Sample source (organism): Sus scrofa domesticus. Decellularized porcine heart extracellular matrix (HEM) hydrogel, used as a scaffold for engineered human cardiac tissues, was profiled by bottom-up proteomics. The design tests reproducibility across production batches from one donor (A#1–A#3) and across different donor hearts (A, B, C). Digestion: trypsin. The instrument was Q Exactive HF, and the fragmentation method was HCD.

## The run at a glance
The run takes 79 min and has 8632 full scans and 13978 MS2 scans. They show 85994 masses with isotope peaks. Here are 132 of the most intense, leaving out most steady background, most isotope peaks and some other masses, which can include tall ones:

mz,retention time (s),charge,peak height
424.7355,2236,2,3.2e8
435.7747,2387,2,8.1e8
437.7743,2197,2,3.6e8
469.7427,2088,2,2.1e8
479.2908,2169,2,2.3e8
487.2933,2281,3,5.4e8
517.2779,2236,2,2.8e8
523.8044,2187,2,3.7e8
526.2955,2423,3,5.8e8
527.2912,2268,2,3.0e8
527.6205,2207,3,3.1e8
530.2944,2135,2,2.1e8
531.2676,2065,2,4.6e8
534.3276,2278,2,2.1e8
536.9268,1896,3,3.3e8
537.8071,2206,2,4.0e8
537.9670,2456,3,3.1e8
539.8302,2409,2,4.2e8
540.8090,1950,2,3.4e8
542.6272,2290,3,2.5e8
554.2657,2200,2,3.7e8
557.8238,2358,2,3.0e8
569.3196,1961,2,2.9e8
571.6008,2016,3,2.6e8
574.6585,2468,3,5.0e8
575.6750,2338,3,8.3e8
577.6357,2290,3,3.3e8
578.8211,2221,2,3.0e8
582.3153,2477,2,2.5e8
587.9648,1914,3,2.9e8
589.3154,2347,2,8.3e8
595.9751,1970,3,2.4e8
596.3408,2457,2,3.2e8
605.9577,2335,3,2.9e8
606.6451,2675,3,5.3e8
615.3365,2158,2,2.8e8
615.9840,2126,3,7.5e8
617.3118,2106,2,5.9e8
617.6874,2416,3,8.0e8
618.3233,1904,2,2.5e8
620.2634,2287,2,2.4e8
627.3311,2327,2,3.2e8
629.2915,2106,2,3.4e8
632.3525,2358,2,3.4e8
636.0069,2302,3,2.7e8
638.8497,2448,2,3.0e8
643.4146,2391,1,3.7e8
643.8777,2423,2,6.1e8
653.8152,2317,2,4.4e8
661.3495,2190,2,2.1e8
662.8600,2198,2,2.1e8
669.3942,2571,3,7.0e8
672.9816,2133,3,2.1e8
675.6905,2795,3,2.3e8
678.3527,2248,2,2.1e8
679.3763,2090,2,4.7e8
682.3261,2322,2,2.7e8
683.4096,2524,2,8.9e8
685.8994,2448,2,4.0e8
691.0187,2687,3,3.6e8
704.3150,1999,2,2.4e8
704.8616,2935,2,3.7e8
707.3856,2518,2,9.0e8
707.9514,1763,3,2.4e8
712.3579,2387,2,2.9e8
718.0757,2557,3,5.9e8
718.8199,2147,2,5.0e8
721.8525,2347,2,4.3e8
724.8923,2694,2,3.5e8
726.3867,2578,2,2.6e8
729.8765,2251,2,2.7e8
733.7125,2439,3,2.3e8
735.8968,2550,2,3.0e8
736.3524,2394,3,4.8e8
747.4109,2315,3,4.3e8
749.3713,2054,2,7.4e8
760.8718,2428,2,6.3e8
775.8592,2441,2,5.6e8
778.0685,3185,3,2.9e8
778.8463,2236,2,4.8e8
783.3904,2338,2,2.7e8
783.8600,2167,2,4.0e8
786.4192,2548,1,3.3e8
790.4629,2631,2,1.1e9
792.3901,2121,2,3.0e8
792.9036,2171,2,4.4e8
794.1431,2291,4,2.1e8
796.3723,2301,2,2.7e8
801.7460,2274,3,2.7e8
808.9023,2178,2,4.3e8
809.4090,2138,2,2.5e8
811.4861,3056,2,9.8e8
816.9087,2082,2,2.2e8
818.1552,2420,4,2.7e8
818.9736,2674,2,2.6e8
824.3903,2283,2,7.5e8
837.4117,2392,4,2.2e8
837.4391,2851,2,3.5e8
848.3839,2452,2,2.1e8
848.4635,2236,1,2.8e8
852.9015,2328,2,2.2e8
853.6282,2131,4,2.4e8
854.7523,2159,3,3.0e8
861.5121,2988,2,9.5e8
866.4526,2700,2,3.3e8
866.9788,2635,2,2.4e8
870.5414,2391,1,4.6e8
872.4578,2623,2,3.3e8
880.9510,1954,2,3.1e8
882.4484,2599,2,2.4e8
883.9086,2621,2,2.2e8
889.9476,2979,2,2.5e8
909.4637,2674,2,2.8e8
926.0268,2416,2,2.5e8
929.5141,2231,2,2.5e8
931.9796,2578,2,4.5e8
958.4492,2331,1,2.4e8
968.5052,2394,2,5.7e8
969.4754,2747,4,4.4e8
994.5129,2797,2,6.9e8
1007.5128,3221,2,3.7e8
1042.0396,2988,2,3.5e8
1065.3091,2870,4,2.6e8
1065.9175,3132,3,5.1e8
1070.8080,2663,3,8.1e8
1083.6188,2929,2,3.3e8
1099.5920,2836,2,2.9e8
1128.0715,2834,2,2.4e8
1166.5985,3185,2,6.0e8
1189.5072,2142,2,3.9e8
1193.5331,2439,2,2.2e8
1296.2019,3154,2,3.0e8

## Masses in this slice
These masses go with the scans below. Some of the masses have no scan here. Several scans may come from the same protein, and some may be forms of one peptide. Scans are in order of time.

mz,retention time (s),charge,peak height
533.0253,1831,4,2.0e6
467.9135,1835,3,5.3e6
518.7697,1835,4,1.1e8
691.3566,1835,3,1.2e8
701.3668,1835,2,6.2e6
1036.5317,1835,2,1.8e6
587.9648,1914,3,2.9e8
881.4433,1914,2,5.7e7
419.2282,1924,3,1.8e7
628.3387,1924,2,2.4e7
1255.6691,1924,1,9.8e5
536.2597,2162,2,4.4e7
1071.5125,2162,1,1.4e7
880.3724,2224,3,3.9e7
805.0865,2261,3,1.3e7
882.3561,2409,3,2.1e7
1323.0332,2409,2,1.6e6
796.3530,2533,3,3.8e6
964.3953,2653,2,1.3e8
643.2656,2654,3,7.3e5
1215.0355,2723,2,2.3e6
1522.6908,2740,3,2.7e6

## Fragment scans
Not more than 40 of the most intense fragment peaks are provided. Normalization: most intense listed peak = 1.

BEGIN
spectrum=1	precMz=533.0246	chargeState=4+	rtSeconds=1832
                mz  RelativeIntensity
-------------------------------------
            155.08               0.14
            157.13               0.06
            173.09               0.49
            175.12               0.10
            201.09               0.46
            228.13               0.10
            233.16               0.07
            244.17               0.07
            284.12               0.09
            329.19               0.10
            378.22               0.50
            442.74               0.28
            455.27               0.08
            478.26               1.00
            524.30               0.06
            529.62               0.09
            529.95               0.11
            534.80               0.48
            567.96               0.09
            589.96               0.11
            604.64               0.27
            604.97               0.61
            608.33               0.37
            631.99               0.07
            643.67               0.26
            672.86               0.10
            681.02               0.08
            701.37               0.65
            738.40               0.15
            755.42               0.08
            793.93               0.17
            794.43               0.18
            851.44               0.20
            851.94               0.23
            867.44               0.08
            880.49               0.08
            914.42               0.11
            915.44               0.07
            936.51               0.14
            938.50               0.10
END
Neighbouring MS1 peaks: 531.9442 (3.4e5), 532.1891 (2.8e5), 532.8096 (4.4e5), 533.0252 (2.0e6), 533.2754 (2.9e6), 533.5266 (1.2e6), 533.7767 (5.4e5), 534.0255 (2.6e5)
Fragment matches: 175.12 is y1, 329.19 is y3, 378.22 is y8 2+, 442.74 is y9 2+, 478.26 is y10 2+, 534.80 is y11 2+, 608.33 is y12 2+, 672.86 is y13 2+, 701.37 is y14 2+, 793.93 is y15 2+, 529.62 is y15 3+, 851.44 is y16 2+, 567.96 is y16 3+, 643.67 is y18 3+, 201.09 is b2, 914.42 is b8, 738.40 is y8-NH3, 867.44 is y9-NH3, 173.09 is a2, 155.08 is GP internal, 228.13 is VQ internal, 529.95 is y15 3+ M+1, 794.43 is y15 2+ M+1, 851.94 is y16 2+ M+1
Top candidate: AEVQDK(+57.02)GEFLAEGGGVRGPR (0.85); alternatively something else (0.15)
Protein: Fibrinogen alpha chain (A0A8D1JIP8)

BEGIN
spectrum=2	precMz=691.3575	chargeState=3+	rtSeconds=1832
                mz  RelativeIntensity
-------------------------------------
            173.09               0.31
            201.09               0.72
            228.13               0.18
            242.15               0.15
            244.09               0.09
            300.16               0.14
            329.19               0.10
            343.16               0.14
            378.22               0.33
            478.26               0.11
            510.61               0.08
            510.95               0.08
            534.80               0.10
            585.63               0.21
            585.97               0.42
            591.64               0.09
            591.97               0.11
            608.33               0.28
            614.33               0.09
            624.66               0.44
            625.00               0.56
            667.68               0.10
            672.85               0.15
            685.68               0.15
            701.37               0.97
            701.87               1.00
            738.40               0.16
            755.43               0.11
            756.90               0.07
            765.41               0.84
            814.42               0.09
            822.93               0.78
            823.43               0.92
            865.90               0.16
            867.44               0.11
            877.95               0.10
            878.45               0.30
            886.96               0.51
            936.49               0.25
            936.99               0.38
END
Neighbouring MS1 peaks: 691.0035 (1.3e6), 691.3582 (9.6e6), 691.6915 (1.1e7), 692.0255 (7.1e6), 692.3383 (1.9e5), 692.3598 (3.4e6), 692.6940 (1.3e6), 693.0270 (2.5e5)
Against scan 1, this peptide measures about 57.02 Da lighter. Shared peaks include scan 1's b2, y3, y8 2+, y10 2+, y11 2+, y12 2+, y13 2+ and y14 2+. Moved by the same mass, divided by the ion's charge: that scan's y15 2+ to 765.41, y16 2+ to 822.93, y18 3+ to 624.66.
Fragment matches: 329.19 is y3, 755.43 is y8, 378.22 is y8 2+, 478.26 is y10 2+, 534.80 is y11 2+, 608.33 is y12 2+, 672.85 is y13 2+, 701.37 is y14 2+, 765.41 is y15 2+, 822.93 is y16 2+, 886.96 is y17 2+, 591.64 is y17 3+, 936.49 is y18 2+, 624.66 is y18 3+, 667.68 is y19 3+, 201.09 is b2, 300.16 is b3, 738.40 is y8-NH3, 867.44 is y9-NH3, 756.90 is y15-NH3 2+, 814.42 is y16-NH3 2+, 877.95 is y17-H2O 2+, 878.45 is y17-NH3 2+, 173.09 is a2, 685.68 is precursor-NH3 3+, 228.13 is VQ internal, 244.09 is QD internal, 343.16 is VQD internal, 591.97 is y17 3+ M+1, 625.00 is y18 3+ M+1, 701.87 is y14 2+ M+1, 823.43 is y16 2+ M+1, 936.99 is y18 2+ M+1
Top candidate: AEVQDKGEFLAEGGGVRGPR (0.99)
Protein: Fibrinogen alpha chain (A0A8D1JIP8)

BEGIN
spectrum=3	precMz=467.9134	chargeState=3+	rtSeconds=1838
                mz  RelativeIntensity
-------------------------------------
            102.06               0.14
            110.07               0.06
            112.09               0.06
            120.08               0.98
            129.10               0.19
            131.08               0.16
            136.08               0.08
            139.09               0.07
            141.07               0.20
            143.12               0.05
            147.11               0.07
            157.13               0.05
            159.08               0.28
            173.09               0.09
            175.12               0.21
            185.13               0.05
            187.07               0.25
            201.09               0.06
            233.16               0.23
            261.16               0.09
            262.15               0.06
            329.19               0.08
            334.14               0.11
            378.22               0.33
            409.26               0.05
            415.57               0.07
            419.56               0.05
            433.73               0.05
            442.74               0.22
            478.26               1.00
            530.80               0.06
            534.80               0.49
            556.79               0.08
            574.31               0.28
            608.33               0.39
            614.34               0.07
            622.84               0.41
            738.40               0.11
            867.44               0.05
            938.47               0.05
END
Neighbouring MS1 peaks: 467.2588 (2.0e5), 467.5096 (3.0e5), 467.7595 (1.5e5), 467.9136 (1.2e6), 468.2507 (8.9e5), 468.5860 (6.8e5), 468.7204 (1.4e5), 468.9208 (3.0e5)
Relative to scan 2, this peptide measures about 670.33 Da lighter. Recurring here: scan 2's y3, y8 2+, y10 2+, y11 2+ and y12 2+.
Fragment matches: 175.12 is y1, 329.19 is y3, 378.22 is y8 2+, 442.74 is y9 2+, 478.26 is y10 2+, 534.80 is y11 2+, 608.33 is y12 2+, 187.07 is b2, 334.14 is b3, 738.40 is y8-NH3, 867.44 is y9-NH3, 433.73 is y9-H2O 2+, 938.47 is y10-NH3, 159.08 is a2, 157.13 is LA-CO internal, 173.09 is AE-CO internal, 185.13 is LA internal, 201.09 is AE internal, 233.16 is FL-CO internal, 261.16 is FL internal, 102.06 is imm(E), 112.09 is imm(R-NH3), 120.08 is imm(F)
Top candidate: GEFLAEGGGVRGPR (0.99)
Protein: Fibrinogen alpha chain (A0A8D1JIP8)

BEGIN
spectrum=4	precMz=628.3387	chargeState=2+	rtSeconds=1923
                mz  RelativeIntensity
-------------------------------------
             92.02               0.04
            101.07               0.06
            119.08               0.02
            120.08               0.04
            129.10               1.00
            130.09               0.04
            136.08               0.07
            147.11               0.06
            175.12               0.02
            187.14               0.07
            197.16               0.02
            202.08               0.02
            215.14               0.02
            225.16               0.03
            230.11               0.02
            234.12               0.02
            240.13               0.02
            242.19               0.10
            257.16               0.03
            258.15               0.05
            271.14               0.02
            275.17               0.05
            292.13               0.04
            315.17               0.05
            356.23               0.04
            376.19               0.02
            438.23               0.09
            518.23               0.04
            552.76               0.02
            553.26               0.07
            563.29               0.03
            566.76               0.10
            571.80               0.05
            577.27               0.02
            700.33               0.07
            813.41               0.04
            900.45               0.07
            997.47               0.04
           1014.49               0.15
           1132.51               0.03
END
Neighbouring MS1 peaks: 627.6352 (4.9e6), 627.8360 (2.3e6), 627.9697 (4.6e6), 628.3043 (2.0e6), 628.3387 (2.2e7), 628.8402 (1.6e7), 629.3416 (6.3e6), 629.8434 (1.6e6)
Fragment matches: 147.11 is y1, 275.17 is y2, 438.23 is y3, 553.26 is y4, 700.33 is y5, 813.41 is y6, 900.45 is y7, 1014.49 is y8, 571.80 is y9 2+, 242.19 is b2, 356.23 is b3, 129.10 is y1-H2O, 130.09 is y1-NH3, 257.16 is y2-H2O, 258.15 is y2-NH3, 997.47 is y8-NH3, 563.29 is y9-NH3 2+, 225.16 is b2-NH3, 315.17 is NSL internal, 376.19 is LFD internal, 101.07 is imm(Q), 120.08 is imm(F), 136.08 is imm(Y)
Top candidate: LKNSLFDYQK (0.99)
Protein: Fibrinogen alpha chain (A0A8D1JIP8)

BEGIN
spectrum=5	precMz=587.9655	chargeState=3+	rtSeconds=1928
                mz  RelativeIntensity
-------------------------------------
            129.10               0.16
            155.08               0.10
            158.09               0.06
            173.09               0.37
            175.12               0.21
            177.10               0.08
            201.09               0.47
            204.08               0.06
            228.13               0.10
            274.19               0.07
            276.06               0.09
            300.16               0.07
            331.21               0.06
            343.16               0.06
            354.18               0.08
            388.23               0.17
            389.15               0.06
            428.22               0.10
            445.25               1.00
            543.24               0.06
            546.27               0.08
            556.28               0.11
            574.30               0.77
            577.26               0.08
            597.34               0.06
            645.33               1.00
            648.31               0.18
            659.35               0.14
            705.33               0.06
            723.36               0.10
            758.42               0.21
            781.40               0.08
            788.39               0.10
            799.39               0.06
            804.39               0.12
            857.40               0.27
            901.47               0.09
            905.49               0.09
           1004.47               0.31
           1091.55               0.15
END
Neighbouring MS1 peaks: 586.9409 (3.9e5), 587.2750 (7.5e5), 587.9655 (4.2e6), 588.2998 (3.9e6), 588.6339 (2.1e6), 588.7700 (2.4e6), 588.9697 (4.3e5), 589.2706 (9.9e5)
Compared with scan 2, the neutral mass is about 310.18 Da lighter. Shared peaks include scan 2's b2 and b3. Shifted by that mass, divided by the ion's charge: scan 2's y8 to 445.25 (y5 here), y18 2+ to 781.40 (y15 2+ here).
Fragment matches: 175.12 is y1, 274.19 is y2, 331.21 is y3, 388.23 is y4, 445.25 is y5, 574.30 is y6, 645.33 is y7, 758.42 is y8, 905.49 is y9, 1091.55 is y11, 781.40 is y15 2+, 201.09 is b2, 300.16 is b3, 543.24 is b5, 857.40 is b8, 1004.47 is b9, 158.09 is y1-NH3, 428.22 is y5-NH3, 556.28 is y6-H2O, 723.36 is y14-NH3 2+, 173.09 is a2, 228.13 is VQ internal, 343.16 is VQD internal
Top candidate: AEVQDKGEFLAEGGGVR (0.99)
Protein: Fibrinogen alpha chain (A0A8D1JIP8)

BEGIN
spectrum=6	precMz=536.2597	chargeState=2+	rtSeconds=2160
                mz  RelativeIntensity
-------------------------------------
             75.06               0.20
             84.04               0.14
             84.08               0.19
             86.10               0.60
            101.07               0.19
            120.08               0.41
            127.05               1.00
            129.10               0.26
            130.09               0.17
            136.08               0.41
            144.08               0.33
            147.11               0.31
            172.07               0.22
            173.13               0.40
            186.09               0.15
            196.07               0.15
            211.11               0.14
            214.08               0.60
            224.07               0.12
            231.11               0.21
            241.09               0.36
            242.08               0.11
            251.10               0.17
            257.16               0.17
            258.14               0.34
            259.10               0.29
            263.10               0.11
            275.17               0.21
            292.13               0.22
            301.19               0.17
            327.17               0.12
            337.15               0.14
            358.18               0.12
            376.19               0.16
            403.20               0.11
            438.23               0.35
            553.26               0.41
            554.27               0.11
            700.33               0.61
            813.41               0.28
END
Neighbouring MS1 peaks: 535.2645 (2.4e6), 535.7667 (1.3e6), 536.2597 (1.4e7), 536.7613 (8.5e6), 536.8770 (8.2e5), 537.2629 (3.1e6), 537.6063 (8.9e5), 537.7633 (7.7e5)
Compared with scan 4, this peptide measures about 184.16 Da lighter. Recurring here: scan 4's y1, y2, y3, y4, y5 and y6. Moved by the same mass: that scan's b3 to 172.07 (b1 here).
Fragment matches: 147.11 is y1, 275.17 is y2, 438.23 is y3, 553.26 is y4, 700.33 is y5, 813.41 is y6, 172.07 is b1, 259.10 is b2, 129.10 is y1-H2O, 130.09 is y1-NH3, 257.16 is y2-H2O, 258.14 is y2-NH3, 241.09 is b2-H2O, 242.08 is b2-NH3, 144.08 is a1, 231.11 is a2, 263.10 is FD internal, 292.13 is YQ internal, 376.19 is LFD internal, 84.04 is imm(Q-NH3), 84.08 is imm(K-NH3), 86.10 is imm(L/I), 101.07 is imm(Q), 120.08 is imm(F), 136.08 is imm(Y)
Top candidate: (+57.02)-NSLFDYQK (0.90)
Protein: Fibrinogen alpha chain (A0A8D1JIP8)

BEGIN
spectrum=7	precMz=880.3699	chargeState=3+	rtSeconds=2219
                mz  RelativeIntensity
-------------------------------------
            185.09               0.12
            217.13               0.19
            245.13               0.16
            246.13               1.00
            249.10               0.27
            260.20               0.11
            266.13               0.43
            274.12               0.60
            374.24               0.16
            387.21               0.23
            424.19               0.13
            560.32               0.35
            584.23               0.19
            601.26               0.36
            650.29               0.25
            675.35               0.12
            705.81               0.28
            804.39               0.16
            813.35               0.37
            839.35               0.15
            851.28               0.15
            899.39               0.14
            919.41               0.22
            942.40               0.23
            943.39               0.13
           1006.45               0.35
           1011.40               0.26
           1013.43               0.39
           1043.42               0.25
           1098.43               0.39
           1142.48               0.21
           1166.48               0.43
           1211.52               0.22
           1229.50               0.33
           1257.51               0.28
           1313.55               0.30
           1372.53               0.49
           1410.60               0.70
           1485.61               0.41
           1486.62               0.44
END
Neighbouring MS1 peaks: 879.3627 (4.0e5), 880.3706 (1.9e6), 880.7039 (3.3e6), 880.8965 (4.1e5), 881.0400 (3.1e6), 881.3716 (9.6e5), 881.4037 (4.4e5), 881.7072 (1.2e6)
Fragment matches: 260.20 is y2, 374.24 is y3, 560.32 is y4, 675.35 is y5, 804.39 is y6, 919.41 is y7, 1006.45 is y8, 1166.48 is y9, 1313.55 is y10, 1410.60 is y11, 705.81 is y11 2+, 266.13 is b2, 424.19 is b4, 584.23 is b5, 1043.42 is b9, 1229.50 is b10, 249.10 is b2-NH3
Top candidate: HQSAC(+57.02)KESDWPFC(+57.02)SDEDWNIK (0.99)
Protein: Fibrinogen alpha chain (A0A8D1JIP8)
Probably co-isolated: C(+57.02)LLDDEAEYSC(+57.02)EVR (2+, m/z 879.87): 274.12 is b2, 387.21 is b3, 650.29 is y5, 813.35 is y6, 942.40 is y7, 1013.43 is y8, 1142.48 is y9, 1257.51 is y10, 1372.53 is y11, 1485.61 is y12

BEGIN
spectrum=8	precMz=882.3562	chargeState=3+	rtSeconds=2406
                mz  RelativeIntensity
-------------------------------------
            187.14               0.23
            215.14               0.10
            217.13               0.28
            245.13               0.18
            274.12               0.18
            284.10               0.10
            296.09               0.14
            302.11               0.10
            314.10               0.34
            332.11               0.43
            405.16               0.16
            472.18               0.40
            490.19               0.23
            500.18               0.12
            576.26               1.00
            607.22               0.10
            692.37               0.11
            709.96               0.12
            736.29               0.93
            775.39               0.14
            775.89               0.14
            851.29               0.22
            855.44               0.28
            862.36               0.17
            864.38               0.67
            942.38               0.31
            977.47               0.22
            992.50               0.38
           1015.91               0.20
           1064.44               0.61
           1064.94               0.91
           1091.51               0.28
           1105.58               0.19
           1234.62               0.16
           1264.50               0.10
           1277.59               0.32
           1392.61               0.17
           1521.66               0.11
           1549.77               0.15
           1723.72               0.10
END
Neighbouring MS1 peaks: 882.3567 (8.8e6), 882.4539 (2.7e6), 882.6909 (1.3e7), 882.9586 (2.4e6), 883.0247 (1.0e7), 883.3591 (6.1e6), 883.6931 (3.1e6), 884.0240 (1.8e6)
Fragment matches: 576.26 is y5, 736.29 is y6, 864.38 is y7, 977.47 is y8, 1091.51 is y9, 1277.59 is y10, 1392.61 is y11, 1521.66 is y12, 1723.72 is y14, 862.36 is y14 2+, 942.38 is y15 2+, 1015.91 is y16 2+, 1064.44 is y17 2+, 332.11 is b3, 314.10 is b3-H2O, 500.18 is b4-H2O, 217.13 is PF-CO internal, 245.13 is PF internal, 274.12 is DW-CO internal, 302.11 is DW internal, 405.16 is PFC(+57.02) internal, 607.22 is PFC(+57.02)SD internal, 1064.94 is y17 2+ M+1
Top candidate: ESDWPFC(+57.02)SDEDWNIKC(+57.02)PSGC(+57.02)R (0.99)
Protein: Fibrinogen alpha chain (A0A8D1JIP8)

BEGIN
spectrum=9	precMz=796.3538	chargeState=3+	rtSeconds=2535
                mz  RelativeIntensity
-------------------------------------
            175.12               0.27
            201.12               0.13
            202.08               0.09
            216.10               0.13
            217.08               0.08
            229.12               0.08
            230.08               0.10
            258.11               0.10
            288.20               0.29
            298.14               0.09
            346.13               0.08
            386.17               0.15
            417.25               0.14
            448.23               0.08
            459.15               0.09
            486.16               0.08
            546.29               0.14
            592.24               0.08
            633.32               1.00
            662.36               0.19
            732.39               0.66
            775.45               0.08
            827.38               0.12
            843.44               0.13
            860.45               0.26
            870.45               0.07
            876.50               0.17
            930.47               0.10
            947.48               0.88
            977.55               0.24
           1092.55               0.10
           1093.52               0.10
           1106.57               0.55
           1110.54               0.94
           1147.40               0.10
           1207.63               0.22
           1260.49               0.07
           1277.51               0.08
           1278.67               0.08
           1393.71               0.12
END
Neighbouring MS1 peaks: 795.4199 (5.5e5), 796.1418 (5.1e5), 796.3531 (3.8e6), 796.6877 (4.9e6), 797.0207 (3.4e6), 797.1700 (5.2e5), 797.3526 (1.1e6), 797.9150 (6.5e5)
Fragment matches: 175.12 is y1, 288.20 is y2, 417.25 is y3, 546.29 is y4, 633.32 is y5, 732.39 is y6, 860.45 is y7, 947.48 is y8, 1110.54 is y9, 592.24 is b6, 1277.51 is b12, 1093.52 is y9-NH3, 1147.40 is b11-NH3, 1260.49 is b12-NH3, 202.08 is SN internal, 216.10 is SQ internal, 217.08 is SE internal, 230.08 is NN(+0.98) internal, 346.13 is SEE internal, 459.15 is NN(+0.98)ND internal
Top candidate: GDFSNANN(+0.98)NDNIYSQVSEELR (0.30); alternatively GDFSNANNN(+0.98)DNIYSQVSEELR (0.30); alternatively GDFSNAN(+0.98)NNDNIYSQVSEELR (0.25); alternatively GDFSNANNNDN(+0.98)IYSQVSEELR (0.05)
These differ only in where the modification sits.
Protein: Fibrinogen alpha chain (A0A8D1JIP8)

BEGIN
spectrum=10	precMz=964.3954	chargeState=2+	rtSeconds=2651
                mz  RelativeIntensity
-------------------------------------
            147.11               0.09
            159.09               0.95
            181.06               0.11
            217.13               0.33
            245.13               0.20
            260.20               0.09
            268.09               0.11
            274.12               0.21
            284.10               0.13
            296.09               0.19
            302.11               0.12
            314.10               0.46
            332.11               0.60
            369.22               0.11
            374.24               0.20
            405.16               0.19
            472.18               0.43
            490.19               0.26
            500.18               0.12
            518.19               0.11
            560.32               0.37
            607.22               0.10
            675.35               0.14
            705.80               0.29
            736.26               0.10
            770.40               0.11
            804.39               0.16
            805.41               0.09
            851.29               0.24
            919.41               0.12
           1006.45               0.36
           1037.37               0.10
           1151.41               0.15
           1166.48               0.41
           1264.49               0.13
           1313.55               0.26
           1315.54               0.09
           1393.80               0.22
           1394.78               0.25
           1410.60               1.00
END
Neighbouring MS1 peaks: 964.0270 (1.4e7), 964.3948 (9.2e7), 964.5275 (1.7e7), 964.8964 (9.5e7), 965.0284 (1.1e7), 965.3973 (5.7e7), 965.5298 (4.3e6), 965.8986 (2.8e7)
Compared with scan 7, this peptide measures about 711.31 Da lighter. Shared peaks include scan 7's y5, y6, y7, y8, y9, y10, y11 and y11 2+. Shifted by that mass: that scan's b9 to 332.11 (b3 here), b10 to 518.19 (b4 here).
Fragment matches: 147.11 is y1, 260.20 is y2, 374.24 is y3, 560.32 is y4, 675.35 is y5, 804.39 is y6, 919.41 is y7, 1006.45 is y8, 1166.48 is y9, 1313.55 is y10, 1410.60 is y11, 705.80 is y11 2+, 332.11 is b3, 518.19 is b4, 314.10 is b3-H2O, 500.18 is b4-H2O, 490.19 is a4, 217.13 is PF-CO internal, 245.13 is PF internal, 274.12 is DW-CO internal, 302.11 is DW internal, 405.16 is PFC(+57.02) internal, 607.22 is PFC(+57.02)SD internal, 736.26 is PFC(+57.02)SDE internal, 159.09 is imm(W)
Top candidate: ESDWPFC(+57.02)SDEDWNIK (0.99)
Protein: Fibrinogen alpha chain (A0A8D1JIP8)

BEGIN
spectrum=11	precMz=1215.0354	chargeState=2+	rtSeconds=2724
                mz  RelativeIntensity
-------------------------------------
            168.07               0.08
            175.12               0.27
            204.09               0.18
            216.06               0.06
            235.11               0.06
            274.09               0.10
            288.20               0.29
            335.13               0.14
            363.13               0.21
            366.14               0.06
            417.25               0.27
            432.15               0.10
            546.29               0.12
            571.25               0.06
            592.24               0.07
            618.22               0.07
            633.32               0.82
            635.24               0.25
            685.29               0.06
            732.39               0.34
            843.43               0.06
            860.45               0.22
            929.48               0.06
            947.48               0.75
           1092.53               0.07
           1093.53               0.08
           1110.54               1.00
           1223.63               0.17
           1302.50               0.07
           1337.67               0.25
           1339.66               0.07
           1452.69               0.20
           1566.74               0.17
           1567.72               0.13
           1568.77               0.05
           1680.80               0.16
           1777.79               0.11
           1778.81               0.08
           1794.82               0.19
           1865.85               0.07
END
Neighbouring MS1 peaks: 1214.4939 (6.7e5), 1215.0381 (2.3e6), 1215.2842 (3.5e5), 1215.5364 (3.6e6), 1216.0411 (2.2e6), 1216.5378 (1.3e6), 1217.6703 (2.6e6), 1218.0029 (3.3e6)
Fragment matches: 175.12 is y1, 288.20 is y2, 417.25 is y3, 546.29 is y4, 633.32 is y5, 732.39 is y6, 860.45 is y7, 947.48 is y8, 1110.54 is y9, 1223.63 is y10, 1337.67 is y11, 1452.69 is y12, 1566.74 is y13, 1680.80 is y14, 1794.82 is y15, 216.06 is b2, 363.13 is b3, 635.24 is b6, 1092.53 is y9-H2O, 1777.79 is y15-NH3, 432.15 is b4-H2O, 618.22 is b6-NH3, 1302.50 is b12-NH3, 335.13 is a3, 235.11 is FS internal, 1093.53 is y9-H2O M+1
Top candidate: (+43.01)-GDFSNANNNDNIYSQVSEELR (0.70); alternatively something else (0.30)
Protein: Fibrinogen alpha chain (A0A8D1JIP8), if the peptide is right

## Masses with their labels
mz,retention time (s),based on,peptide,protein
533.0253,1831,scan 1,AEVQDK(+57.02)GEFLAEGGGVRGPR,Fibrinogen alpha chain (A0A8D1JIP8)
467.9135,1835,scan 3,GEFLAEGGGVRGPR,Fibrinogen alpha chain (A0A8D1JIP8)
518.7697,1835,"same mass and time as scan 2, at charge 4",AEVQDKGEFLAEGGGVRGPR,Fibrinogen alpha chain (A0A8D1JIP8)
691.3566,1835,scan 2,AEVQDKGEFLAEGGGVRGPR,Fibrinogen alpha chain (A0A8D1JIP8)
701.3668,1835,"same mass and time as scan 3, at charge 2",GEFLAEGGGVRGPR,Fibrinogen alpha chain (A0A8D1JIP8)
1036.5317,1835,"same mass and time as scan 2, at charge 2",AEVQDKGEFLAEGGGVRGPR,Fibrinogen alpha chain (A0A8D1JIP8)
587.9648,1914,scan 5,AEVQDKGEFLAEGGGVR,Fibrinogen alpha chain (A0A8D1JIP8)
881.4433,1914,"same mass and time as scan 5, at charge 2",AEVQDKGEFLAEGGGVR,Fibrinogen alpha chain (A0A8D1JIP8)
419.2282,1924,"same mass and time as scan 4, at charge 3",LKNSLFDYQK,Fibrinogen alpha chain (A0A8D1JIP8)
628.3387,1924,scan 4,LKNSLFDYQK,Fibrinogen alpha chain (A0A8D1JIP8)
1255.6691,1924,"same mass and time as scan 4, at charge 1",LKNSLFDYQK,Fibrinogen alpha chain (A0A8D1JIP8)
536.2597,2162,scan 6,(+57.02)-NSLFDYQK,Fibrinogen alpha chain (A0A8D1JIP8)
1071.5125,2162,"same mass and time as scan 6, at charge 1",(+57.02)-NSLFDYQK,Fibrinogen alpha chain (A0A8D1JIP8)
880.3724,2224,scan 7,HQSAC(+57.02)KESDWPFC(+57.02)SDEDWNIK,Fibrinogen alpha chain (A0A8D1JIP8)
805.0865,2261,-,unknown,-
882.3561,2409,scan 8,ESDWPFC(+57.02)SDEDWNIKC(+57.02)PSGC(+57.02)R,Fibrinogen alpha chain (A0A8D1JIP8)
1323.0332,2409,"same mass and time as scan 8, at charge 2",ESDWPFC(+57.02)SDEDWNIKC(+57.02)PSGC(+57.02)R,Fibrinogen alpha chain (A0A8D1JIP8)
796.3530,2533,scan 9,GDFSNANN(+0.98)NDNIYSQVSEELR (site uncertain),Fibrinogen alpha chain (A0A8D1JIP8)
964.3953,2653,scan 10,ESDWPFC(+57.02)SDEDWNIK,Fibrinogen alpha chain (A0A8D1JIP8)
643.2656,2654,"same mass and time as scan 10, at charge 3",ESDWPFC(+57.02)SDEDWNIK,Fibrinogen alpha chain (A0A8D1JIP8)
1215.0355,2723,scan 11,(+43.01)-GDFSNANNNDNIYSQVSEELR (uncertain),"Fibrinogen alpha chain (A0A8D1JIP8), if the peptide is right"
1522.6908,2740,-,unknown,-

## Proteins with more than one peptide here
- Scans 1, 2, 3, 4, 5, 6, 7, 8, 9 and 10: 9 peptides of Fibrinogen alpha chain (A0A8D1JIP8). These scans cover residues 20-39, 44-70, 89-98 and 116-136 of its 923 residues. Scan 11 may belong here too.